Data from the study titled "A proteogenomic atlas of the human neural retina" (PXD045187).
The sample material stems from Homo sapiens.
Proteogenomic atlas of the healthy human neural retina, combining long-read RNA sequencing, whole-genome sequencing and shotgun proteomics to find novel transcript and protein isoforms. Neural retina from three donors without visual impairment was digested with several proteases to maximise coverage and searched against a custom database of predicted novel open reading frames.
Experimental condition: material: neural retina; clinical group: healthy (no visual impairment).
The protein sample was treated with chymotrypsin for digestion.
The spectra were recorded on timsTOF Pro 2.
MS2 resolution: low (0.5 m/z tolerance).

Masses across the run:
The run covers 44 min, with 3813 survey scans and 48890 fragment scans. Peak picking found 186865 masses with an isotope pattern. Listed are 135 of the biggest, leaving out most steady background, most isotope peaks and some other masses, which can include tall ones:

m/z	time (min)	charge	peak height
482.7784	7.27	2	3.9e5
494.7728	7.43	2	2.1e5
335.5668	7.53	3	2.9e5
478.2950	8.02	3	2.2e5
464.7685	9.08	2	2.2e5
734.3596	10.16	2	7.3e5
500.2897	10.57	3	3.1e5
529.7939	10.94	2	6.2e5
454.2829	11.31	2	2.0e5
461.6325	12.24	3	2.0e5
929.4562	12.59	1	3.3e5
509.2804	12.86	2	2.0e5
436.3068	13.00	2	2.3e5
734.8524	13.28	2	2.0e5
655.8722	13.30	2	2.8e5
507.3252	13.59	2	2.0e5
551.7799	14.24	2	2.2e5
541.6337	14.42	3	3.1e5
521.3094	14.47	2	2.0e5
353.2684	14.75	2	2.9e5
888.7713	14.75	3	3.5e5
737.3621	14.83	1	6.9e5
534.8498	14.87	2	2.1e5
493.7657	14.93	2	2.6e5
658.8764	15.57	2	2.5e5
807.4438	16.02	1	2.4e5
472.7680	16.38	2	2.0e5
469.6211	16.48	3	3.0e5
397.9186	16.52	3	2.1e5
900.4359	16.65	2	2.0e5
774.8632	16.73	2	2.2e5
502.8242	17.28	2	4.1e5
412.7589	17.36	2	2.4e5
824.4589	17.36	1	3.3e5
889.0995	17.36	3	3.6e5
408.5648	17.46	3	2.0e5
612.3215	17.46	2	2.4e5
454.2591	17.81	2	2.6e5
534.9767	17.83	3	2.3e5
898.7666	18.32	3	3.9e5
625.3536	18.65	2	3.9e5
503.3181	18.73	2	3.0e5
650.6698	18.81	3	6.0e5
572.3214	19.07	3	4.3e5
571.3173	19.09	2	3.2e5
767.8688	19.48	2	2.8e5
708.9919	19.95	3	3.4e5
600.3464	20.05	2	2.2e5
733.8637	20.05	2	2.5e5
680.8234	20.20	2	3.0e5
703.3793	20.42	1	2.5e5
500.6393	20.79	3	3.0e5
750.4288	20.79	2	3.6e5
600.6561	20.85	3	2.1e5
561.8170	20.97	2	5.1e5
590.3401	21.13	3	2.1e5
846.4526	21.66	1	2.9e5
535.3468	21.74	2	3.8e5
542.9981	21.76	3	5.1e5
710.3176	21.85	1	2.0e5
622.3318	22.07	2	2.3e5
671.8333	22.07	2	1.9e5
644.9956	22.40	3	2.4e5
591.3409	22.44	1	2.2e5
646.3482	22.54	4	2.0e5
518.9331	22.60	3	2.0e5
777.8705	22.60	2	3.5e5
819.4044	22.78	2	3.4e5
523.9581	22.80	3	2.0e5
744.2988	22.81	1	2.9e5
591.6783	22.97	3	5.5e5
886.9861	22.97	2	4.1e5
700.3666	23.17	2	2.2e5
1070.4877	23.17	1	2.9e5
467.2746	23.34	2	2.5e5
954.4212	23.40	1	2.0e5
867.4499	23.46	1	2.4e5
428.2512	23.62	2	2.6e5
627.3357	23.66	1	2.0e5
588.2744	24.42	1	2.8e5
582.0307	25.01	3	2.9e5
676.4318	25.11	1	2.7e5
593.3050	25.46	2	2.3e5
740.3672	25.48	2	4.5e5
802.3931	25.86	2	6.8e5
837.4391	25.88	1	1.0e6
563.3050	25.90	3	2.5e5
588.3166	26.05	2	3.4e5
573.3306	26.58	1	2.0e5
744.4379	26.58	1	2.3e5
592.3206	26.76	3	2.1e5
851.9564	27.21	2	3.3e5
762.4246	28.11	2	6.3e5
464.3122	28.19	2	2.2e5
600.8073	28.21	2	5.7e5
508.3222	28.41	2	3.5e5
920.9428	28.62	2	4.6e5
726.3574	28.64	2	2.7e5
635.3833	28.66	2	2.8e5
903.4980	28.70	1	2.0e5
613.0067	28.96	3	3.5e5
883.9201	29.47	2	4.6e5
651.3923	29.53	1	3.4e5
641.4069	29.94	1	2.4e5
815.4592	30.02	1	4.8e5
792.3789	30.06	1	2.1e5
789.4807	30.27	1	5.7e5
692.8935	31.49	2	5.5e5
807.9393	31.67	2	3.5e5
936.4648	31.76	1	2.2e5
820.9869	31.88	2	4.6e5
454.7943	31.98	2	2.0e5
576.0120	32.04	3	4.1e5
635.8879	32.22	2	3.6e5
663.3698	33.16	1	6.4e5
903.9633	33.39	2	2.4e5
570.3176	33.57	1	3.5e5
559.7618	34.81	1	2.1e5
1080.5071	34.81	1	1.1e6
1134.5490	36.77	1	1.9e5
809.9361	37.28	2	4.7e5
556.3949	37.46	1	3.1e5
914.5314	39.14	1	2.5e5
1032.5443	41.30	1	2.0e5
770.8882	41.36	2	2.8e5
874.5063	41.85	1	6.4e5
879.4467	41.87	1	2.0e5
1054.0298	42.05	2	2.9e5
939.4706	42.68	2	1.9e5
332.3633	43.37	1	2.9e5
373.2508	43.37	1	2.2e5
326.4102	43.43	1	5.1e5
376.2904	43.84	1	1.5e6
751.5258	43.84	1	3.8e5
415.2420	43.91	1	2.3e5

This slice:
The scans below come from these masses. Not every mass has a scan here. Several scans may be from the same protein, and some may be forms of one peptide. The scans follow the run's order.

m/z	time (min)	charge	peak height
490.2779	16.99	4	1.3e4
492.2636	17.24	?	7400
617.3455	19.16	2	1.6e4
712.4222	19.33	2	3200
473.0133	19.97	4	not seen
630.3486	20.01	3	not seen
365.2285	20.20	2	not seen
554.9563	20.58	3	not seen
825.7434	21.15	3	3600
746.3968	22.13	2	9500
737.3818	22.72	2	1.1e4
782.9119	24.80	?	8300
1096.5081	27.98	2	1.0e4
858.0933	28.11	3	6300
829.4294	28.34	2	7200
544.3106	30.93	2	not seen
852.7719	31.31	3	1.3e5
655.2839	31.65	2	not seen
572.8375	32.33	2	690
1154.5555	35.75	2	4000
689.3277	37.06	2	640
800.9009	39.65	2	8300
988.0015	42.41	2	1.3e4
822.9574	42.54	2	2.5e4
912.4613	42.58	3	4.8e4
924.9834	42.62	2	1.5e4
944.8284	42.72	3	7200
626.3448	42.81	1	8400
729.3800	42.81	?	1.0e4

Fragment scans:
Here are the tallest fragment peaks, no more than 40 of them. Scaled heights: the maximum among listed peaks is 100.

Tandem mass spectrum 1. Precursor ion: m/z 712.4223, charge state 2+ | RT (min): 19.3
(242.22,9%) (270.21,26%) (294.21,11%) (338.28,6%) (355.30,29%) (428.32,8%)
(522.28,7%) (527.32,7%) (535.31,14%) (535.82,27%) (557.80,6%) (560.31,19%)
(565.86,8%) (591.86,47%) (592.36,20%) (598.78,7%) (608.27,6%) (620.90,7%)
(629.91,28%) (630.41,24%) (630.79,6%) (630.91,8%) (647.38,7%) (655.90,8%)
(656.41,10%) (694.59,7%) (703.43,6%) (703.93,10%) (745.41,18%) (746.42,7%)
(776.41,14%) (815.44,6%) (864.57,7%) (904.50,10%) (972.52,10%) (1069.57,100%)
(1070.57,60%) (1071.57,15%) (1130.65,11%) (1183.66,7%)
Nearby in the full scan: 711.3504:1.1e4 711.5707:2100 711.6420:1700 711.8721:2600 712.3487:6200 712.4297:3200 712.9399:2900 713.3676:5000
Identified fragments: 294.21 is y2 | 560.31 is y4 | 745.41 is y6 | 972.52 is y8 | 1069.57 is y9 | 535.31 is y9(2+) | 591.86 is y10(2+) | 655.90 is y11(2+) | 242.22 is b2 | 355.30 is b3 | 864.57 is b8 | 1130.65 is b10 | 565.86 is b10(2+) | 629.91 is b11(2+) | 338.28 is b3-NH3 | 703.43 is prec-H2O(2+) | 746.42 is y6+i | 1070.57 is y9+i
Suggested sequence: IKLPNLGKHEKF, high

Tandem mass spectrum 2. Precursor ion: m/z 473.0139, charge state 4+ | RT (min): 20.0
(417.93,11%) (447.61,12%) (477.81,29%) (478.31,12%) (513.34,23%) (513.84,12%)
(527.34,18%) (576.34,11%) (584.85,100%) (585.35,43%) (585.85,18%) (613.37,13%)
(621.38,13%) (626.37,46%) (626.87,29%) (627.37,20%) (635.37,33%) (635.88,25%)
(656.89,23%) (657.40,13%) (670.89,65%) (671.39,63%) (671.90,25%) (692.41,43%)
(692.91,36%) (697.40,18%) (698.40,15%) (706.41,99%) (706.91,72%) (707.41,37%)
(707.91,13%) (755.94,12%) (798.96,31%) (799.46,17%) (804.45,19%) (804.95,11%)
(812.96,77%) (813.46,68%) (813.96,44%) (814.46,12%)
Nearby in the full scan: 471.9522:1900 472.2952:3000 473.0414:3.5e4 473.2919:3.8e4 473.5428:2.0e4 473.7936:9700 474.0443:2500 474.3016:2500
Identified fragments: 478.31 is y5 | 477.81 is b9(2+) | 527.34 is b10(2+) | 584.85 is b11(2+) | 635.37 is b12(2+) | 670.89 is b13(2+) | 706.41 is b14(2+) | 755.94 is b15(2+) | 812.96 is b17(2+)
Suggested sequence: RLQKRGTGGVDTAAVGGVF, fairly high

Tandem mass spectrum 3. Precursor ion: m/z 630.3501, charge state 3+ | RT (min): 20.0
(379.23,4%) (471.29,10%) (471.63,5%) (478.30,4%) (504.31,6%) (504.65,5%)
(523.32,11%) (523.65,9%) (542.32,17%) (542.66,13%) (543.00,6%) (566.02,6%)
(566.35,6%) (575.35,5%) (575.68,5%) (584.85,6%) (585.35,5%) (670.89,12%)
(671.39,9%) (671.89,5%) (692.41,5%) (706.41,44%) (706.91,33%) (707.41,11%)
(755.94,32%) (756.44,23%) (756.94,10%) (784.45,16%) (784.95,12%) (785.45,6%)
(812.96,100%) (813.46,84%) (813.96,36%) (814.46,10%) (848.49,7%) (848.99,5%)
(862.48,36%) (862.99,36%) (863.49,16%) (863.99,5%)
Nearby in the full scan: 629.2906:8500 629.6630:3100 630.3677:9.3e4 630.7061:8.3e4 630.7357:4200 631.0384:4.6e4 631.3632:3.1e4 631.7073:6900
Same neutral mass as scan 2, at another charge and at about the same time. Shared peaks include that scan's b11(2+), b13(2+), b14(2+), b15(2+), b17(2+) and y5.
Identified fragments: 379.23 is y4 | 478.30 is y5 | 584.85 is b11(2+) | 670.89 is b13(2+) | 706.41 is b14(2+) | 471.29 is b14(3+) | 755.94 is b15(2+) | 784.45 is b16(2+) | 523.32 is b16(3+) | 812.96 is b17(2+) | 542.32 is b17(3+) | 862.48 is b18(2+)
Suggested sequence: RLQKRGTGGVDTAAVGGVF, fairly high

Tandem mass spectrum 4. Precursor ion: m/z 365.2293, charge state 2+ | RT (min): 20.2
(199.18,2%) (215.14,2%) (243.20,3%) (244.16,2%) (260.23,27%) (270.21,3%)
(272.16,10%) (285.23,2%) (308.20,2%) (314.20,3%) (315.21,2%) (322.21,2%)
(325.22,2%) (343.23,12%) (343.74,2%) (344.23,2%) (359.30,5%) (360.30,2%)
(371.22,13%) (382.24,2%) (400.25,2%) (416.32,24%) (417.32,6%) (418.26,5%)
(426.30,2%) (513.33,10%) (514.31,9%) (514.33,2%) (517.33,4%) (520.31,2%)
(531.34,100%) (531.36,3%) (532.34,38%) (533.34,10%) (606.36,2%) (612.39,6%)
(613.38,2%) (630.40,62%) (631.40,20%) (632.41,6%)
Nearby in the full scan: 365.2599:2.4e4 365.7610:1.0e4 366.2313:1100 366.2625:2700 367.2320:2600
Identified fragments: 260.23 is y2 | 359.30 is y3 | 416.32 is y4 | 531.34 is y5 | 630.40 is y6 | 314.20 is b3 | 371.22 is b4 | 243.20 is y2-NH3 | 513.33 is y5-H2O | 612.39 is y6-H2O | 343.23 is a4 | 360.30 is y3+i | 417.32 is y4+i | 631.40 is y6+i
Suggested sequence: VVDGVKL, high

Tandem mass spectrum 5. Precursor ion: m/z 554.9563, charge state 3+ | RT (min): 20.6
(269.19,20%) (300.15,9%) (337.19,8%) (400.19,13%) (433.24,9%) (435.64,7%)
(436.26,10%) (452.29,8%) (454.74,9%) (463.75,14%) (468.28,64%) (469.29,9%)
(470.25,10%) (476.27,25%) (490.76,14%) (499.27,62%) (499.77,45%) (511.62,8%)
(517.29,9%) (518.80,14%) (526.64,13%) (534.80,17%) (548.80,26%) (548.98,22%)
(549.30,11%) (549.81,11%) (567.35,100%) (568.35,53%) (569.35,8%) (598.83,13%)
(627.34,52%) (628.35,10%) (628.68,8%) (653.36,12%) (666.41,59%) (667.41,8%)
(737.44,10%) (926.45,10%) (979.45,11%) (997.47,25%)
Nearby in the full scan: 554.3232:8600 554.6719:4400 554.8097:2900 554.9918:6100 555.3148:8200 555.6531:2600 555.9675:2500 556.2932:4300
Identified fragments: 269.19 is y2 | 468.28 is y4 | 567.35 is y5 | 666.41 is y6 | 737.44 is y7 | 470.25 is y9(2+) | 518.80 is y10(2+) | 627.34 is b5 | 926.45 is b8 | 463.75 is b8(2+) | 997.47 is b9 | 499.27 is b9(2+) | 548.80 is b10(2+) | 511.62 is b14(3+) | 454.74 is b8-H2O(2+) | 979.45 is b9-H2O | 469.29 is y4+i | 628.35 is b5+i | 667.41 is y6+i
Suggested sequence: VKFHDPDSAVVAQHL, high

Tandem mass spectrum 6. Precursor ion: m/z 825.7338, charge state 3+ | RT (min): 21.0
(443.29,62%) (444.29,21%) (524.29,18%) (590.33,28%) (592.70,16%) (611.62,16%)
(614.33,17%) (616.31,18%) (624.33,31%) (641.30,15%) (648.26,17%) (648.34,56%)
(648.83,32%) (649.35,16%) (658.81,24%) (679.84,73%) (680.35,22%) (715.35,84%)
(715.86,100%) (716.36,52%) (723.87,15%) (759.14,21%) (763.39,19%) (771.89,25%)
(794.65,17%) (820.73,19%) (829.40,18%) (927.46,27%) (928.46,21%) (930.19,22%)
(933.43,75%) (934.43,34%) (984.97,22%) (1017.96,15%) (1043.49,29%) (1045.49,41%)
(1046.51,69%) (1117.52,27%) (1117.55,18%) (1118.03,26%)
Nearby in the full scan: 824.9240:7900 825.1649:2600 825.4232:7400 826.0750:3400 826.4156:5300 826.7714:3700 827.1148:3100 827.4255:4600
Identified fragments: 443.29 is y4 | 590.33 is y5 | 933.43 is y8 | 1046.51 is y9 | 1117.52 is y10 | 1043.49 is y18(2+) | 1045.49 is b8 | 679.84 is b11(2+) | 715.35 is b12(2+) | 829.40 is b14(2+) | 614.33 is y11-H2O(2+) | 444.29 is y4+i | 934.43 is y8+i
Suggested sequence: IEM[Oxidation]EQRLEQGQAIDDLM[Oxidation]PAQK, fairly high

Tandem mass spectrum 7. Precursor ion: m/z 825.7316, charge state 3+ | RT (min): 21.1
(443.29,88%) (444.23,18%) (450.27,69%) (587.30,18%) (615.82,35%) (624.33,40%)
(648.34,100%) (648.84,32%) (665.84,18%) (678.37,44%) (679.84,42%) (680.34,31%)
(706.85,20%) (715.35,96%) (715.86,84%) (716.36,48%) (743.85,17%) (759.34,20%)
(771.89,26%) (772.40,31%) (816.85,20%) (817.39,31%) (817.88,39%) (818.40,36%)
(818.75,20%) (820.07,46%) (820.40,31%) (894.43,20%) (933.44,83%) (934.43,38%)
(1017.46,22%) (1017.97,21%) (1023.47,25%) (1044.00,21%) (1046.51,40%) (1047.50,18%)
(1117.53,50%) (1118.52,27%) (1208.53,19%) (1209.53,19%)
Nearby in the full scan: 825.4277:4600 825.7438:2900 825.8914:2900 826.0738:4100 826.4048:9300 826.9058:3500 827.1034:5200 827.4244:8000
The same precursor as scan 6 and at about the same time. Shared peaks include that scan's b11(2+), b12(2+), y4, y8, y9 and y10.
Identified fragments: 443.29 is y4 | 818.40 is y7 | 933.44 is y8 | 1046.51 is y9 | 1117.53 is y10 | 1044.00 is y18(2+) | 587.30 is b9(2+) | 615.82 is b10(2+) | 679.84 is b11(2+) | 715.35 is b12(2+) | 1017.46 is a8 or b17(2+) | 820.07 is prec-H2O(3+) | 444.23 is y4+i | 934.43 is y8+i | 1047.50 is y9+i | 1118.52 is y10+i
Suggested sequence: IEM[Oxidation]EQRLEQGQAIDDLM[Oxidation]PAQK, fairly high

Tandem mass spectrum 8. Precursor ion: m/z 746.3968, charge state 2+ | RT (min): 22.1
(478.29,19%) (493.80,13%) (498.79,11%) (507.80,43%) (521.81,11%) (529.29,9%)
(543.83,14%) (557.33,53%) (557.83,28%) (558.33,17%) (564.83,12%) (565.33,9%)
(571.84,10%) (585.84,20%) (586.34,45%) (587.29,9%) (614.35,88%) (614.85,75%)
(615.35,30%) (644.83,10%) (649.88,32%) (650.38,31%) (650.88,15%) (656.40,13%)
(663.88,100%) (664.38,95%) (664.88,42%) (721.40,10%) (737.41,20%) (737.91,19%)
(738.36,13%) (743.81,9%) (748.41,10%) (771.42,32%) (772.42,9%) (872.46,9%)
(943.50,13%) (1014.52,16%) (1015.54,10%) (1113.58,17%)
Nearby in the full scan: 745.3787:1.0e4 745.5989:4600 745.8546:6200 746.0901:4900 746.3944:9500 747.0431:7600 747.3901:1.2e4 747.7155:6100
Against scan 2, this peptide measures about 397.25 Da lighter. Shared peaks include that scan's y5. Shifted by that mass, divided by the ion's charge: that scan's b14(2+) to 507.80 (b11(2+) here), b17(2+) to 614.35 (b14(2+) here).
Identified fragments: 478.29 is y5 | 721.40 is y8 | 557.33 is b6 | 656.40 is b7 | 771.42 is b8 | 872.46 is b9 | 943.50 is b10 | 1014.52 is b11 | 507.80 is b11(2+) | 1113.58 is b12 | 585.84 is b13(2+) | 614.35 is b14(2+) | 663.88 is b15(2+) | 529.29 is a6 | 737.41 is prec-H2O(2+) | 772.42 is b8+i | 1015.54 is b11+i
Suggested sequence: KRGTGGVDTAAVGGVF, high

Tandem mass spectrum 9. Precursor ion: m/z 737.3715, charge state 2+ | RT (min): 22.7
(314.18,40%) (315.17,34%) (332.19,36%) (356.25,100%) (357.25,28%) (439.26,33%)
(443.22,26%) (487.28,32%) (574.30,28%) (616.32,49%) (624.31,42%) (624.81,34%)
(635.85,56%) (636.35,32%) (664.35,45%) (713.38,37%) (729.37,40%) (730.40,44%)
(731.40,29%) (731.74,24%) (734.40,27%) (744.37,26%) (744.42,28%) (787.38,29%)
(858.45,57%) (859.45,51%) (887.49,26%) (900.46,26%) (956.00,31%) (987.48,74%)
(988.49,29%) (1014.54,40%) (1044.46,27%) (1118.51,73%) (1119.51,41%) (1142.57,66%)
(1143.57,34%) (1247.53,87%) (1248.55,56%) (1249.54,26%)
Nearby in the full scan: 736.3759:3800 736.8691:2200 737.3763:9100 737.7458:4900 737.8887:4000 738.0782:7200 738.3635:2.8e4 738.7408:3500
Identified fragments: 332.19 is y3 | 574.30 is y5 | 730.40 is y6 | 858.45 is y7 | 987.48 is y8 | 1118.51 is y9 | 1247.53 is y10 | 624.31 is y10(2+) | 356.25 is b3 | 487.28 is b4 | 616.32 is b5 | 744.42 is b6 | 900.46 is b7 | 1142.57 is b9 | 635.85 is b10(2+) | 664.35 is b11(2+) | 314.18 is y3-H2O | 443.22 is y4-H2O | 357.25 is b3+i | 988.49 is y8+i | 1119.51 is y9+i | 1143.57 is b9+i | 1248.55 is y10+i
Suggested sequence: LIEMEQRLEQGQ, high

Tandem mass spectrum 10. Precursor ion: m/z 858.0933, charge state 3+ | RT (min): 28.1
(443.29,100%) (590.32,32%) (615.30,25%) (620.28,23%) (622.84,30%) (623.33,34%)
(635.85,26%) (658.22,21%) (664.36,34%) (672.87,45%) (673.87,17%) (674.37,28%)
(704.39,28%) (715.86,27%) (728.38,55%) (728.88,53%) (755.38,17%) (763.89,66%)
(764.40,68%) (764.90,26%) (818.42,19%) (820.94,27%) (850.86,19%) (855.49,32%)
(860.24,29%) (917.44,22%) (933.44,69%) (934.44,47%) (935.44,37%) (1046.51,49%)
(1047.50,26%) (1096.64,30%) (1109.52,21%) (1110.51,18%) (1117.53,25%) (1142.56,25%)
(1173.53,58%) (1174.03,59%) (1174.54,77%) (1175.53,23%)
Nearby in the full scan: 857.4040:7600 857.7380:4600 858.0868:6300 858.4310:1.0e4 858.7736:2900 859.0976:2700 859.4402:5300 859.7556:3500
Compared with scan 6, this peptide measures about 97.08 Da heavier. The peaks in common include that scan's y4, y5, y8, y9 and y10. Shifted by that mass, divided by the ion's charge: scan 6's b8 to 1142.56 (b9 here), b11(2+) to 728.38 (b12(2+) here), b12(2+) to 763.89 (b13(2+) here).
Identified fragments: 443.29 is y4 | 590.32 is y5 | 818.42 is y7 | 933.44 is y8 | 1046.51 is y9 | 1117.53 is y10 | 623.33 is y11(2+) | 715.86 is y13(2+) | 1109.52 is y19(2+) | 1174.03 is y20(2+) | 1142.56 is b9 | 635.85 is b10(2+) | 664.36 is b11(2+) | 728.38 is b12(2+) | 763.89 is b13(2+) | 934.44 is y8+i | 1047.50 is y9+i
Suggested sequence: LIEMEQRLEQGQAIDDLM[Oxidation]PAQK, high

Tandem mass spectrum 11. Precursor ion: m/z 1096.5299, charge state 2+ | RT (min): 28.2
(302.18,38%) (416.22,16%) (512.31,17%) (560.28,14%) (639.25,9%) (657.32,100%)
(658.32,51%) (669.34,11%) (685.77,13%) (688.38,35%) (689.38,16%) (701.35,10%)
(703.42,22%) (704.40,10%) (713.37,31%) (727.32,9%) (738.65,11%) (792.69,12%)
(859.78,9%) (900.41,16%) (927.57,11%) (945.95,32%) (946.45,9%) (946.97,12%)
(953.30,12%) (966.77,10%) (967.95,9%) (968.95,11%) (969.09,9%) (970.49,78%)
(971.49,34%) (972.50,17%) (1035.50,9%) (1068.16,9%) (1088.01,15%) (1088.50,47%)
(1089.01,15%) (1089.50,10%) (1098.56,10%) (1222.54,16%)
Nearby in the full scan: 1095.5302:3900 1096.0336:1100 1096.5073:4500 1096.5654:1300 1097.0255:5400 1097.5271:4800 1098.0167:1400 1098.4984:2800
Identified fragments: 302.18 is y2 | 416.22 is y3 | 657.32 is y6 | 900.41 is y8 | 1222.54 is y11 | 688.38 is b7 | 970.49 is b10 | 945.95 is b19(2+) | 639.25 is y6-H2O | 560.28 is y5 or b6 | 1088.50 is prec-NH3(2+) | 658.32 is y6+i | 689.38 is b7+i | 971.49 is b10+i
Suggested sequence: SAVSNTKPGQPPQGWPGSNPW, fairly high

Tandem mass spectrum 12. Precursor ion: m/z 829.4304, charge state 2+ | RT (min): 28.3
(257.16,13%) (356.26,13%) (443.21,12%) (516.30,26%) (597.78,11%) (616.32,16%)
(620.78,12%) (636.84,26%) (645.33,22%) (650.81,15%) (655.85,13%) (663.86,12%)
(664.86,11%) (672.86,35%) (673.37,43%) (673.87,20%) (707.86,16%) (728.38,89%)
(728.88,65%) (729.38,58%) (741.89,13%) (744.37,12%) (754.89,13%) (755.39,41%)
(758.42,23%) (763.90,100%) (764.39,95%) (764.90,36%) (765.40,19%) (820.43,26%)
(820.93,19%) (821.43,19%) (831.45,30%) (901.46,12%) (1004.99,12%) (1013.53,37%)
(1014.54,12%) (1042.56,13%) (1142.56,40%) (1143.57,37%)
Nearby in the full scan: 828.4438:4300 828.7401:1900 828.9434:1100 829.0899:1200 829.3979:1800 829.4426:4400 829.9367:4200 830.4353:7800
Compared with scan 9, this peptide measures about 184.12 Da heavier. Recurring here: scan 9's b3, b5, b6 and b9. Shifted by that mass, divided by the ion's charge: scan 9's b10(2+) to 728.38 (b12(2+) here), y3 to 516.30 (y5 here), y5 to 758.42 (y7 here), y7 to 1042.56 (y9 here).
Identified fragments: 516.30 is y5 | 645.33 is y6 | 758.42 is y7 | 1042.56 is y9 | 356.26 is b3 | 616.32 is b5 | 744.37 is b6 | 1013.53 is b8 | 1142.56 is b9 | 728.38 is b12(2+) | 763.90 is b13(2+) or y13-H2O(2+) | 820.43 is prec-H2O(2+) | 1014.54 is b8+i
Suggested sequence: LIEMEQRLEQGQAI, high

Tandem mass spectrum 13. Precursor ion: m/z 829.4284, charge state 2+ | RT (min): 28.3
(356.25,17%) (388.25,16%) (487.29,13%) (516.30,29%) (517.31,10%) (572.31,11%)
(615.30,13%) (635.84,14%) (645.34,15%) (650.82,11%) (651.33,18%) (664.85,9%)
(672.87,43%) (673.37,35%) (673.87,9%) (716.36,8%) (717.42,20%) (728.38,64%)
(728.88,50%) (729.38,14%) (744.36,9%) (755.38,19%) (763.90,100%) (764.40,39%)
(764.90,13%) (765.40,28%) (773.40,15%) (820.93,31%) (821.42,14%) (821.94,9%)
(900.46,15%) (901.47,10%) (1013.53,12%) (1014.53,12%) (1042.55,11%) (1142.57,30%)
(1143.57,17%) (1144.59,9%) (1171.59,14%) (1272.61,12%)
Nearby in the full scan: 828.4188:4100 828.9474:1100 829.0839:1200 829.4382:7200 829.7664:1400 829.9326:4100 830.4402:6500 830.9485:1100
Same precursor as scan 12 and at about the same time. The peaks in common include that scan's b3, b6, b8, b9, b12(2+), y5, y6 and y9.
Identified fragments: 388.25 is y4 | 516.30 is y5 | 645.34 is y6 | 1042.55 is y9 | 1171.59 is y10 | 356.25 is b3 | 487.29 is b4 | 744.36 is b6 | 900.46 is b7 | 1013.53 is b8 | 1142.57 is b9 | 635.84 is b10(2+) | 728.38 is b12(2+) | 716.36 is a6 or y12(2+) | 763.90 is b13(2+) or y13-H2O(2+) | 820.93 is prec-H2O(2+) | 517.31 is y5+i | 901.47 is b7+i | 1143.57 is b9+i
Suggested sequence: LIEMEQRLEQGQAI, high

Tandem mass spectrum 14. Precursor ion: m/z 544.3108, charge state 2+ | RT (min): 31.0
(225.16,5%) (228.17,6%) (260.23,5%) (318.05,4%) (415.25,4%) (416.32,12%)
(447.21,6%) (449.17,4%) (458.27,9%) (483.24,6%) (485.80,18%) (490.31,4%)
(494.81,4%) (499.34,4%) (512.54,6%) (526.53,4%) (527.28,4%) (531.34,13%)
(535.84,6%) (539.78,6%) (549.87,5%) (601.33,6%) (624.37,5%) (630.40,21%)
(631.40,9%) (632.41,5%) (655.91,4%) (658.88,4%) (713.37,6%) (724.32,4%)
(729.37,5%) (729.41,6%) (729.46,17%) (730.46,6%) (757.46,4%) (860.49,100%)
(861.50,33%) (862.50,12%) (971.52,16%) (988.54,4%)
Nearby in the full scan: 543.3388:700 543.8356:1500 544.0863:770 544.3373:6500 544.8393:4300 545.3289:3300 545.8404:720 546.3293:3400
Against scan 4, the neutral mass is about 358.16 Da heavier. Recurring here: that scan's y2, y4, y5 and y6. Moved by the same mass: scan 4's b4 to 729.37 (b7 here).
Identified fragments: 260.23 is y2 | 416.32 is y4 | 531.34 is y5 | 630.40 is y6 | 729.46 is y7 | 860.49 is y8 | 988.54 is y9 | 494.81 is y9(2+) | 228.17 is b2 | 458.27 is b4 | 729.37 is b7 | 971.52 is y9-NH3 | 485.80 is y9-H2O(2+) | 631.40 is y6+i | 730.46 is y7+i | 861.50 is y8+i
Suggested sequence: VQMVVDGVKL, high

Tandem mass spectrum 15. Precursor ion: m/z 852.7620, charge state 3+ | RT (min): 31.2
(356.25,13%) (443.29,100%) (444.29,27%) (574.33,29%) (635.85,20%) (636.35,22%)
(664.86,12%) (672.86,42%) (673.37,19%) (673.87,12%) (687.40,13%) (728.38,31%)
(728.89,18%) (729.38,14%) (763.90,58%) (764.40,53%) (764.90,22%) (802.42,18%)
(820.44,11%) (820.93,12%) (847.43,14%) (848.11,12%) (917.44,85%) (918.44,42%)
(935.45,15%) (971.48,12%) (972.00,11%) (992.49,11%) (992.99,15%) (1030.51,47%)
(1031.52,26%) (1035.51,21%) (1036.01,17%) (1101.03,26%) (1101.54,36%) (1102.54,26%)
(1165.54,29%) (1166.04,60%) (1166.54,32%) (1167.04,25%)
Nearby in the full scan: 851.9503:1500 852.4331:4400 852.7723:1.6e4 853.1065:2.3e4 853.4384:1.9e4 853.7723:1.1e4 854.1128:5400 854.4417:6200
Relative to scan 10, this peptide measures about 15.99 Da lighter. Shared peaks include scan 10's b10(2+), b12(2+), b13(2+) and y4. Moved by the same mass: that scan's y5 to 574.33, y7 to 802.42, y8 to 917.44, y9 to 1030.51, y10 to 1101.54.
Identified fragments: 443.29 is y4 | 574.33 is y5 | 687.40 is y6 | 802.42 is y7 | 917.44 is y8 | 1030.51 is y9 | 1101.54 is y10 | 971.48 is y17(2+) | 1035.51 is y18(2+) | 1101.03 is y19(2+) | 1166.04 is y20(2+) | 356.25 is b3 | 635.85 is b10(2+) | 728.38 is b12(2+) | 763.90 is b13(2+) | 935.45 is b16(2+) | 992.49 is b17(2+) | 444.29 is y4+i | 918.44 is y8+i | 1031.52 is y9+i | 1102.54 is y10+i
Suggested sequence: LIEMEQRLEQGQAIDDLMPAQK, high

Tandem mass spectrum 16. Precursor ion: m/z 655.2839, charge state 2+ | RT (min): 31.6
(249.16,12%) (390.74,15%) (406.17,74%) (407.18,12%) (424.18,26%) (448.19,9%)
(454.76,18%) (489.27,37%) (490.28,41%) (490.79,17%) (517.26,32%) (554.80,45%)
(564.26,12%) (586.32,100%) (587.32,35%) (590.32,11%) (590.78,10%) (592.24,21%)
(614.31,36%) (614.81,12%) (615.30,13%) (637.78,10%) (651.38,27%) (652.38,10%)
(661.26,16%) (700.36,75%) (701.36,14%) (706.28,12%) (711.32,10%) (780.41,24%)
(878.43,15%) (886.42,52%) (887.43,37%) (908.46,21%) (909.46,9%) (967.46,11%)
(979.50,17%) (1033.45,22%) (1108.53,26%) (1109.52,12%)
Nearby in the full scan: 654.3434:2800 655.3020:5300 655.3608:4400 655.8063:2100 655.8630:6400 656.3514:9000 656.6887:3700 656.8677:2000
Identified fragments: 489.27 is y4 | 586.32 is y5 | 700.36 is y6 | 886.42 is y7 | 1033.45 is y8 | 517.26 is y8(2+) | 590.78 is y9(2+) | 424.18 is b3 | 406.17 is b3-H2O | 592.24 is b4-H2O | 706.28 is b5-H2O | 249.16 is a2 | 407.18 is b3-H2O+i | 587.32 is y5+i | 701.36 is y6+i | 887.43 is y7+i
Suggested sequence: EFM[Oxidation]WNPHLGY, high

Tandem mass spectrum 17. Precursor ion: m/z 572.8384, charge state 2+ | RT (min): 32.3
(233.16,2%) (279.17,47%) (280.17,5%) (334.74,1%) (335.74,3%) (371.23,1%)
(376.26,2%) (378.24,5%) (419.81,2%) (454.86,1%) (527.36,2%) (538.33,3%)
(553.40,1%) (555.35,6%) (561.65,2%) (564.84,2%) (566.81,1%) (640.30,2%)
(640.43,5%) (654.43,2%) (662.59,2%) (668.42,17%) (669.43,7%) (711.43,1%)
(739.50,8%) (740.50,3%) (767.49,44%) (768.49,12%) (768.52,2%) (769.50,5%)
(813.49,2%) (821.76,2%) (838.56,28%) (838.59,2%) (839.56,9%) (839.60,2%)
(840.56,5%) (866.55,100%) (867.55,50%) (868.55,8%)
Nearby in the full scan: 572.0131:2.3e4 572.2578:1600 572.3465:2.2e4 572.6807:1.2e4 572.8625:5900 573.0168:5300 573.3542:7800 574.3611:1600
Identified fragments: 279.17 is y2 | 378.24 is y3 | 555.35 is b5 | 668.42 is b6 | 767.49 is b7 | 866.55 is b8 | 538.33 is b5-NH3 | 640.43 is a6 | 739.50 is a7 | 838.56 is a8 | 669.43 is b6+i | 768.49 is b7+i | 867.55 is b8+i
Suggested sequence: VDRALIVVPY, high

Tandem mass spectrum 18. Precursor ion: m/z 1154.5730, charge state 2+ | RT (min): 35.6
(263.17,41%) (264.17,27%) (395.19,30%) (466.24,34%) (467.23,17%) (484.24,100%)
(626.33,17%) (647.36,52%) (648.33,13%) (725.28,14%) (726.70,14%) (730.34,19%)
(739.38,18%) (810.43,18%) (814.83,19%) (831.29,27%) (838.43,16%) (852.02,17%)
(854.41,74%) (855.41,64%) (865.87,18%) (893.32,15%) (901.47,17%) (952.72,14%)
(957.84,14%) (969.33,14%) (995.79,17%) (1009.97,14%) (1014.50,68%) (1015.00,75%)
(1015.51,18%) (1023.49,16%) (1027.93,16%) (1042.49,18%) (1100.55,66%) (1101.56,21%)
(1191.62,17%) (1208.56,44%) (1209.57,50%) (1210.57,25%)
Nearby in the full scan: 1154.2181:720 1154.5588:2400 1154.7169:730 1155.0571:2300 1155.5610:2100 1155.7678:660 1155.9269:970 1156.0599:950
Identified fragments: 263.17 is y2 | 647.36 is y6 | 1100.55 is y11 | 484.24 is b5 | 854.41 is b9 | 1208.56 is b13 | 730.34 is y7-H2O | 395.19 is b4-H2O | 466.24 is b5-H2O | 1191.62 is b13-NH3 | 648.33 is y6+i | 1101.56 is y11+i
Suggested sequence: NNPSAPSSVPSGLPPSATPSTVPF, low

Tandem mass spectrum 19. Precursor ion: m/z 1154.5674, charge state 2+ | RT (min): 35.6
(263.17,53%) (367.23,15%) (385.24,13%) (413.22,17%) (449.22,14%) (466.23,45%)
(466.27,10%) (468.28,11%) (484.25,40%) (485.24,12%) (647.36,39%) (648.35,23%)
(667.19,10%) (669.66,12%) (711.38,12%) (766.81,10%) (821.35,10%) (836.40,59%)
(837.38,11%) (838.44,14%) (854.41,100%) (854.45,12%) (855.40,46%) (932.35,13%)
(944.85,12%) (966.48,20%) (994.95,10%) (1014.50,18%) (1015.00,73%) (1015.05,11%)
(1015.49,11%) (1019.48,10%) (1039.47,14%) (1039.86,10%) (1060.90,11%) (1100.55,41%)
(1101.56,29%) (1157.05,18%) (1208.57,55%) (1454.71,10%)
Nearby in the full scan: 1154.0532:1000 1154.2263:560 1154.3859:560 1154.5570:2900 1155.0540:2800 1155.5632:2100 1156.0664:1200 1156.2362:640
Identified fragments: 263.17 is y2 | 647.36 is y6 | 1100.55 is y11 | 1454.71 is y15 | 413.22 is b4 | 484.25 is b5 | 854.41 is b9 | 1208.57 is b13 | 466.23 is b5-H2O | 836.40 is b9-H2O | 385.24 is a4 | 485.24 is b5+i | 1101.56 is y11+i
Suggested sequence: NNPSAPSSVPSGLPPSATPSTVPF, fairly high

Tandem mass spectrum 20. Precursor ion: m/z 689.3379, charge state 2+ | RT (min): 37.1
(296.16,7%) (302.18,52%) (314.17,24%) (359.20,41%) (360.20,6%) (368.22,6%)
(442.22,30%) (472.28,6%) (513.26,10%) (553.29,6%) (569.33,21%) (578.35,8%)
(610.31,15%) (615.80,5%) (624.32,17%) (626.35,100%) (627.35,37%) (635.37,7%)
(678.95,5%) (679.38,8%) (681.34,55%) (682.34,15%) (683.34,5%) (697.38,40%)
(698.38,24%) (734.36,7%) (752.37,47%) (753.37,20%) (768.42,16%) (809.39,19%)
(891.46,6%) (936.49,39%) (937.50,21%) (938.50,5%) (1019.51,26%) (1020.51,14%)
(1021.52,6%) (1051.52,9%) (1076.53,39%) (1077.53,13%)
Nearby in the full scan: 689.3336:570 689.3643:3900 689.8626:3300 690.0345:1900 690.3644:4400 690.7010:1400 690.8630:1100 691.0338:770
Identified fragments: 302.18 is y2 | 359.20 is y3 | 472.28 is y4 | 569.33 is y5 | 626.35 is y6 | 697.38 is y7 | 768.42 is y8 | 936.49 is y10 | 1051.52 is y11 | 442.22 is b5 | 610.31 is b7 | 681.34 is b8 | 752.37 is b9 | 809.39 is b10 | 1019.51 is b12 | 1076.53 is b13 | 679.38 is y7-H2O | 734.36 is b9-H2O | 360.20 is y3+i | 627.35 is y6+i | 682.34 is b8+i | 698.38 is y7+i | 753.37 is b9+i | 937.50 is y10+i | 1020.51 is b12+i | 1077.53 is b13+i
Suggested sequence: GAPTDPAAAGPLGPW, high

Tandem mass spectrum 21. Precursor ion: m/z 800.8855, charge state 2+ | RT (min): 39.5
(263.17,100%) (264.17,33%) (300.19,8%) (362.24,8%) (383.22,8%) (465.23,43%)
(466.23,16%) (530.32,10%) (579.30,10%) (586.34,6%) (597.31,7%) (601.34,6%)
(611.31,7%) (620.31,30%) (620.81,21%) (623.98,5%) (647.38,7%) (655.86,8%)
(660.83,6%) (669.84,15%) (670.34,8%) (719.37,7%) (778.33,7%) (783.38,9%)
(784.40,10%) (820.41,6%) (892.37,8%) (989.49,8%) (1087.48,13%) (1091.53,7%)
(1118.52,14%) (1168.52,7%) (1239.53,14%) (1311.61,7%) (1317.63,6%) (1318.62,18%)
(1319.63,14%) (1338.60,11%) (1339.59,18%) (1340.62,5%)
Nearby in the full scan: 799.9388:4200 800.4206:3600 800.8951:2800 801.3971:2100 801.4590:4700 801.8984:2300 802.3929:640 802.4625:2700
Identified fragments: nothing assigned
Suggested sequence: not identified

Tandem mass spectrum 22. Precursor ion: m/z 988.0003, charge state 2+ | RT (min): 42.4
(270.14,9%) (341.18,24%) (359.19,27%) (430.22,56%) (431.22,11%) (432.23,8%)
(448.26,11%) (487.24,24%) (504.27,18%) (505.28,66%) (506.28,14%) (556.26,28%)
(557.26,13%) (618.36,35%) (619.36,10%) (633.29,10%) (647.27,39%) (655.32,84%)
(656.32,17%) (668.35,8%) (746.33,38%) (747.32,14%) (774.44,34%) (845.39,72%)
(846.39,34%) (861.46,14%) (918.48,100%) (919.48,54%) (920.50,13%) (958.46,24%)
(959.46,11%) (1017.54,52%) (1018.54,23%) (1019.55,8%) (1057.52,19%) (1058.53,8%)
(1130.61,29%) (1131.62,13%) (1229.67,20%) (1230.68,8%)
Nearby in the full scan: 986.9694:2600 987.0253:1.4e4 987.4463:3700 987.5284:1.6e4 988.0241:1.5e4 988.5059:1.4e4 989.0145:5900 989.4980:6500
Identified fragments: 448.26 is y3 | 505.28 is y4 | 618.36 is y5 | 774.44 is y7 | 861.46 is y8 | 918.48 is y9 | 1017.54 is y10 | 1130.61 is y11 | 1229.67 is y12 | 359.19 is b4 | 430.22 is b5 | 487.24 is b6 | 647.27 is b7 | 746.33 is b8 | 845.39 is b9 | 958.46 is b10 | 1057.52 is b11 | 270.14 is b3-H2O | 341.18 is b4-H2O | 506.28 is y4+i | 619.36 is y5+i | 747.32 is b8+i | 846.39 is b9+i | 919.48 is y9+i | 959.46 is b10+i | 1018.54 is y10+i | 1058.53 is b11+i | 1131.62 is y11+i | 1230.68 is y12+i
Suggested sequence: [Acetyl]-ASSAAGC[Carbamidomethyl]VVIVGSGVIGRSW, high

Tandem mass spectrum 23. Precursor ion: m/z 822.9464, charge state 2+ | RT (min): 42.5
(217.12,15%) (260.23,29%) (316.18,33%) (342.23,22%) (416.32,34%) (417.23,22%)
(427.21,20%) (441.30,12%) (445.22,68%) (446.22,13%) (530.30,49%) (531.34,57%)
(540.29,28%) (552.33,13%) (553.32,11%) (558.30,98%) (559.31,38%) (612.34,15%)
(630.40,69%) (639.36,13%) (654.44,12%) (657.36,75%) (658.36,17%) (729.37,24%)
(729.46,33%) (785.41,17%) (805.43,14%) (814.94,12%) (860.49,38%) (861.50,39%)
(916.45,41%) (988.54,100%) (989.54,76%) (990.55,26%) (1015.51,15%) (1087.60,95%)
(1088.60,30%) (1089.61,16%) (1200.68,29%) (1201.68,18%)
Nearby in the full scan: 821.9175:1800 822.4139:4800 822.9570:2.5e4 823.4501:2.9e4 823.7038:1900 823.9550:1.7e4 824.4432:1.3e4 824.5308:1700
Relative to scan 14, this peptide measures about 557.27 Da heavier. The peaks in common include that scan's y2, y4, y5, y6, y7, y8 and y9. Shifted by that mass: scan 14's b2 to 785.41 (b7 here), b4 to 1015.51 (b9 here).
Identified fragments: 260.23 is y2 | 416.32 is y4 | 531.34 is y5 | 630.40 is y6 | 729.46 is y7 | 860.49 is y8 | 988.54 is y9 | 1087.60 is y10 | 1200.68 is y11 | 217.12 is b2 | 316.18 is b3 | 445.22 is b4 | 558.30 is b5 | 657.36 is b6 | 785.41 is b7 | 916.45 is b8 | 1015.51 is b9 | 342.23 is y3-NH3 | 612.34 is y6-H2O | 427.21 is b4-H2O | 540.29 is b5-H2O | 639.36 is b6-H2O | 530.30 is a5 | 446.22 is b4+i | 559.31 is b5+i | 658.36 is b6+i | 989.54 is y9+i | 1088.60 is y10+i | 1201.68 is y11+i
Suggested sequence: SEVELVQMVVDGVKL, high

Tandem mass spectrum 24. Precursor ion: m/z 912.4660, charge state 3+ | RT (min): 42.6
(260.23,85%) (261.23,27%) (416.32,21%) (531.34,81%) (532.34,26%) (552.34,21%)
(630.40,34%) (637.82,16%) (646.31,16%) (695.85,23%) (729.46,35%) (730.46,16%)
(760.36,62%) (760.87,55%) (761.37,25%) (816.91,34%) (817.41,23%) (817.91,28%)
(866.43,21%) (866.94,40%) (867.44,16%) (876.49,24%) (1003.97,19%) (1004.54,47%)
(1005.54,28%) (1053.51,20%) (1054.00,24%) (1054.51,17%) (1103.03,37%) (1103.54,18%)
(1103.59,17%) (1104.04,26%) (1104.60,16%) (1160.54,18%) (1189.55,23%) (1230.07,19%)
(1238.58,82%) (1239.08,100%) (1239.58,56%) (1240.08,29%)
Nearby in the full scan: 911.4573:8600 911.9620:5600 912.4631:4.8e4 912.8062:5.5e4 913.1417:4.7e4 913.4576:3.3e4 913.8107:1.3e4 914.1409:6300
Compared with scan 23, the neutral mass is about 1090.50 Da heavier. Shared peaks include that scan's y2, y4, y5, y6 and y7.
Identified fragments: 260.23 is y2 | 416.32 is y4 | 531.34 is y5 | 630.40 is y6 | 729.46 is y7 | 876.49 is y8 | 1004.54 is y9 | 1103.59 is y10 | 552.34 is y10(2+) | 646.31 is b12(2+) | 695.85 is b13(2+) | 760.36 is b14(2+) | 816.91 is b15(2+) | 866.43 is b16(2+) | 1003.97 is b18(2+) | 1054.00 is b19(2+) | 1103.03 is b20(2+) | 1189.55 is b22(2+) | 1239.08 is b23(2+) | 1160.54 is b21(2+) or y21(2+) | 1230.07 is b23-NH3(2+) or b23-H2O(2+) | 532.34 is y5+i | 730.46 is y7+i | 1005.54 is y9+i
Suggested sequence: DVSNADRLGFSEVELVQM[Oxidation]VVDGVKL, high

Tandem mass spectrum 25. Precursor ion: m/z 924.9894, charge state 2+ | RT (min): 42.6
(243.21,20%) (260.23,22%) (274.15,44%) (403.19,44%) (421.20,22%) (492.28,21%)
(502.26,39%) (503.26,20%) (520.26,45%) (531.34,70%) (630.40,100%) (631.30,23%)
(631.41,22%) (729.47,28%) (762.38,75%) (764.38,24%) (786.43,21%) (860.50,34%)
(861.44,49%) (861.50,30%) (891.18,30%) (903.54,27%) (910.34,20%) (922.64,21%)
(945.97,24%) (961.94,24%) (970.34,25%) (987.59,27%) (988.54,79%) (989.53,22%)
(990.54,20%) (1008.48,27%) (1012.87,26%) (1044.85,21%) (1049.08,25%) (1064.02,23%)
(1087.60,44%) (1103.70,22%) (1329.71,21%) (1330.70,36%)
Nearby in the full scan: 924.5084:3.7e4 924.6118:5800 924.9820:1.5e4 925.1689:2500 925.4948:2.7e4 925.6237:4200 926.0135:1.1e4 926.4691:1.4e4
Relative to scan 23, this peptide measures about 204.09 Da heavier. The peaks in common include scan 23's y2, y5, y6, y7, y8, y9 and y10. Moved by the same mass: that scan's b2 to 421.20 (b4 here), b3 to 520.26 (b5 here), b5 to 762.38 (b7 here), b6 to 861.44 (b8 here), b7 to 989.53 (b9 here).
Identified fragments: 260.23 is y2 | 531.34 is y5 | 630.40 is y6 | 729.47 is y7 | 860.50 is y8 | 988.54 is y9 | 1087.60 is y10 | 1329.71 is y12 | 421.20 is b4 | 520.26 is b5 | 762.38 is b7 | 861.44 is b8 | 989.53 is b9 | 243.21 is y2-NH3 | 274.15 is b3-H2O | 403.19 is b4-H2O | 502.26 is b5-H2O | 492.28 is a5
Suggested sequence: GFSEVELVQMVVDGVKL, high

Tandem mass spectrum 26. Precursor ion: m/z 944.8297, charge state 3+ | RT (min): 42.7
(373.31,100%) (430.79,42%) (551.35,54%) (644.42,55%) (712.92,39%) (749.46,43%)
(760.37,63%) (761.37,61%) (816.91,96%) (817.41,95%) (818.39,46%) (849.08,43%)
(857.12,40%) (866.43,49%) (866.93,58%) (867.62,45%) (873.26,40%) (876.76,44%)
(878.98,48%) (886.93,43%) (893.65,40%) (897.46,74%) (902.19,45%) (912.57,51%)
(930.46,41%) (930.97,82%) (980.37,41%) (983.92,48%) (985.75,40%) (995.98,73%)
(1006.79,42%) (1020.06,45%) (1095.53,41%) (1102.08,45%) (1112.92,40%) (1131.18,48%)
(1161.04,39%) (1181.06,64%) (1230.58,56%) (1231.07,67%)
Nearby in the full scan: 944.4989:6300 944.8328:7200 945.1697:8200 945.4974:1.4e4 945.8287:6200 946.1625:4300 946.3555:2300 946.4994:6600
Compared with scan 24, the neutral mass is about 97.09 Da heavier. Recurring here: that scan's b14(2+), b15(2+) and b16(2+).
Identified fragments: 373.31 is y3 | 644.42 is y6 | 760.37 is b14(2+) | 816.91 is b15(2+) | 866.43 is b16(2+) | 930.46 is b17(2+) | 995.98 is b18(2+) | 1095.53 is b20(2+) | 1181.06 is b22(2+) | 1231.07 is b23(2+)
Suggested sequence: DVSNADRLGFSEVELVQMVVDGVKLL, fairly high

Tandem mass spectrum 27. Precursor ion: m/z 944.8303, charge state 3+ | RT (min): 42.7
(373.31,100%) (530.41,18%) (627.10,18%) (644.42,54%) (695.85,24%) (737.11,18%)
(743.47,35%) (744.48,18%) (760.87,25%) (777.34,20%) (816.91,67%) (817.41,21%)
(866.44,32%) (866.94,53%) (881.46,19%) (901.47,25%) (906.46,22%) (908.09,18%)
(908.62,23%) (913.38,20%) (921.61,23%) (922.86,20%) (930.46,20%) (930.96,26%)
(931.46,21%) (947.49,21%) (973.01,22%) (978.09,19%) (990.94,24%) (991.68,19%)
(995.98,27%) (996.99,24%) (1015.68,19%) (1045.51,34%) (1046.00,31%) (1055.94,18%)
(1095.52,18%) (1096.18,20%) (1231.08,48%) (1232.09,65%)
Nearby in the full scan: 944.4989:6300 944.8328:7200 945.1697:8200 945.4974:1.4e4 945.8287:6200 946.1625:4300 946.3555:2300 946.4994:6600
The same precursor as scan 26 and at about the same time. Recurring here: that scan's b15(2+), b16(2+), b17(2+), b18(2+), b20(2+), b23(2+), y3 and y6.
Identified fragments: 373.31 is y3 | 644.42 is y6 | 743.47 is y7 | 695.85 is b13(2+) | 816.91 is b15(2+) | 866.44 is b16(2+) | 930.96 is b17(2+) | 995.98 is b18(2+) | 1045.51 is b19(2+) | 1095.52 is b20(2+) | 1231.08 is b23(2+) | 901.47 is b25(3+) | 921.61 is b17-H2O(2+) | 744.48 is y7+i
Suggested sequence: DVSNADRLGFSEVELVQMVVDGVKLL, fairly high

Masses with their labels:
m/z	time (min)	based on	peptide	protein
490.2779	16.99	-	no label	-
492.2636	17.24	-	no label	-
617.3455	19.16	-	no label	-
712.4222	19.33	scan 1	IKLPNLGKHEKF	CKB
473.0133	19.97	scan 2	RLQKRGTGGVDTAAVGGVF	CKB
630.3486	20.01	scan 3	RLQKRGTGGVDTAAVGGVF	CKB
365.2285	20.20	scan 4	VVDGVKL	CKB (or a close relative)
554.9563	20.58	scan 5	VKFHDPDSAVVAQHL	SRSF11
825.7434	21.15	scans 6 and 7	IEM[Oxidation]EQRLEQGQAIDDLM[Oxidation]PAQK	CKB
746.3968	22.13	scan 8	KRGTGGVDTAAVGGVF	CKB
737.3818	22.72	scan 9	LIEMEQRLEQGQ	CKB
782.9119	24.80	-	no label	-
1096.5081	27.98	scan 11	SAVSNTKPGQPPQGWPGSNPW	MAPK1IP1L
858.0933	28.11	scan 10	LIEMEQRLEQGQAIDDLM[Oxidation]PAQK	CKB
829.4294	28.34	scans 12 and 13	LIEMEQRLEQGQAI	CKB
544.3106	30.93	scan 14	VQMVVDGVKL	CKB
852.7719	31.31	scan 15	LIEMEQRLEQGQAIDDLMPAQK	CKB
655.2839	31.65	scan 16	EFM[Oxidation]WNPHLGY	CKB
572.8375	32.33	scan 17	VDRALIVVPY	SRSF11
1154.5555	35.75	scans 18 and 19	NNPSAPSSVPSGLPPSATPSTVPF	MAPK1IP1L
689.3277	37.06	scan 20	GAPTDPAAAGPLGPW	MAPK1IP1L
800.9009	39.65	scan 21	no label	-
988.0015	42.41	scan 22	[Acetyl]-ASSAAGC[Carbamidomethyl]VVIVGSGVIGRSW	CRYL1
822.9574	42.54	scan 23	SEVELVQMVVDGVKL	CKB
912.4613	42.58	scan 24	DVSNADRLGFSEVELVQM[Oxidation]VVDGVKL	CKB
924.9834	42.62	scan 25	GFSEVELVQMVVDGVKL	CKB
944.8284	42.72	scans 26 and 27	DVSNADRLGFSEVELVQMVVDGVKLL	CKB
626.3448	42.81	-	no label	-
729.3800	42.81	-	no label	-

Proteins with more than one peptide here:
- Scans 1, 2, 3, 4, 6, 7, 8, 9, 10, 12, 13, 14, 15, 16, 23, 24, 25, 26 and 27: 14 peptides of Creatine kinase B-type (CKB, P12277). These scans cover residues 270-279, 297-308 and 316-381 of its 381 residues. 1 of the peptides could also come from a close relative.
- Scans 5 and 17: 2 peptides of Serine/arginine-rich splicing factor 11 (SRSF11, Q05519). These scans cover residues 81-95 and 101-110 of its 484 residues.
- Scans 11, 19 and 20: 3 peptides of MAPK-interacting and spindle-stabilizing protein-like (MAPK1IP1L, Q8NDC0). These scans cover residues 20-64 and 131-145 of its 245 residues. Scan 18 may belong here too.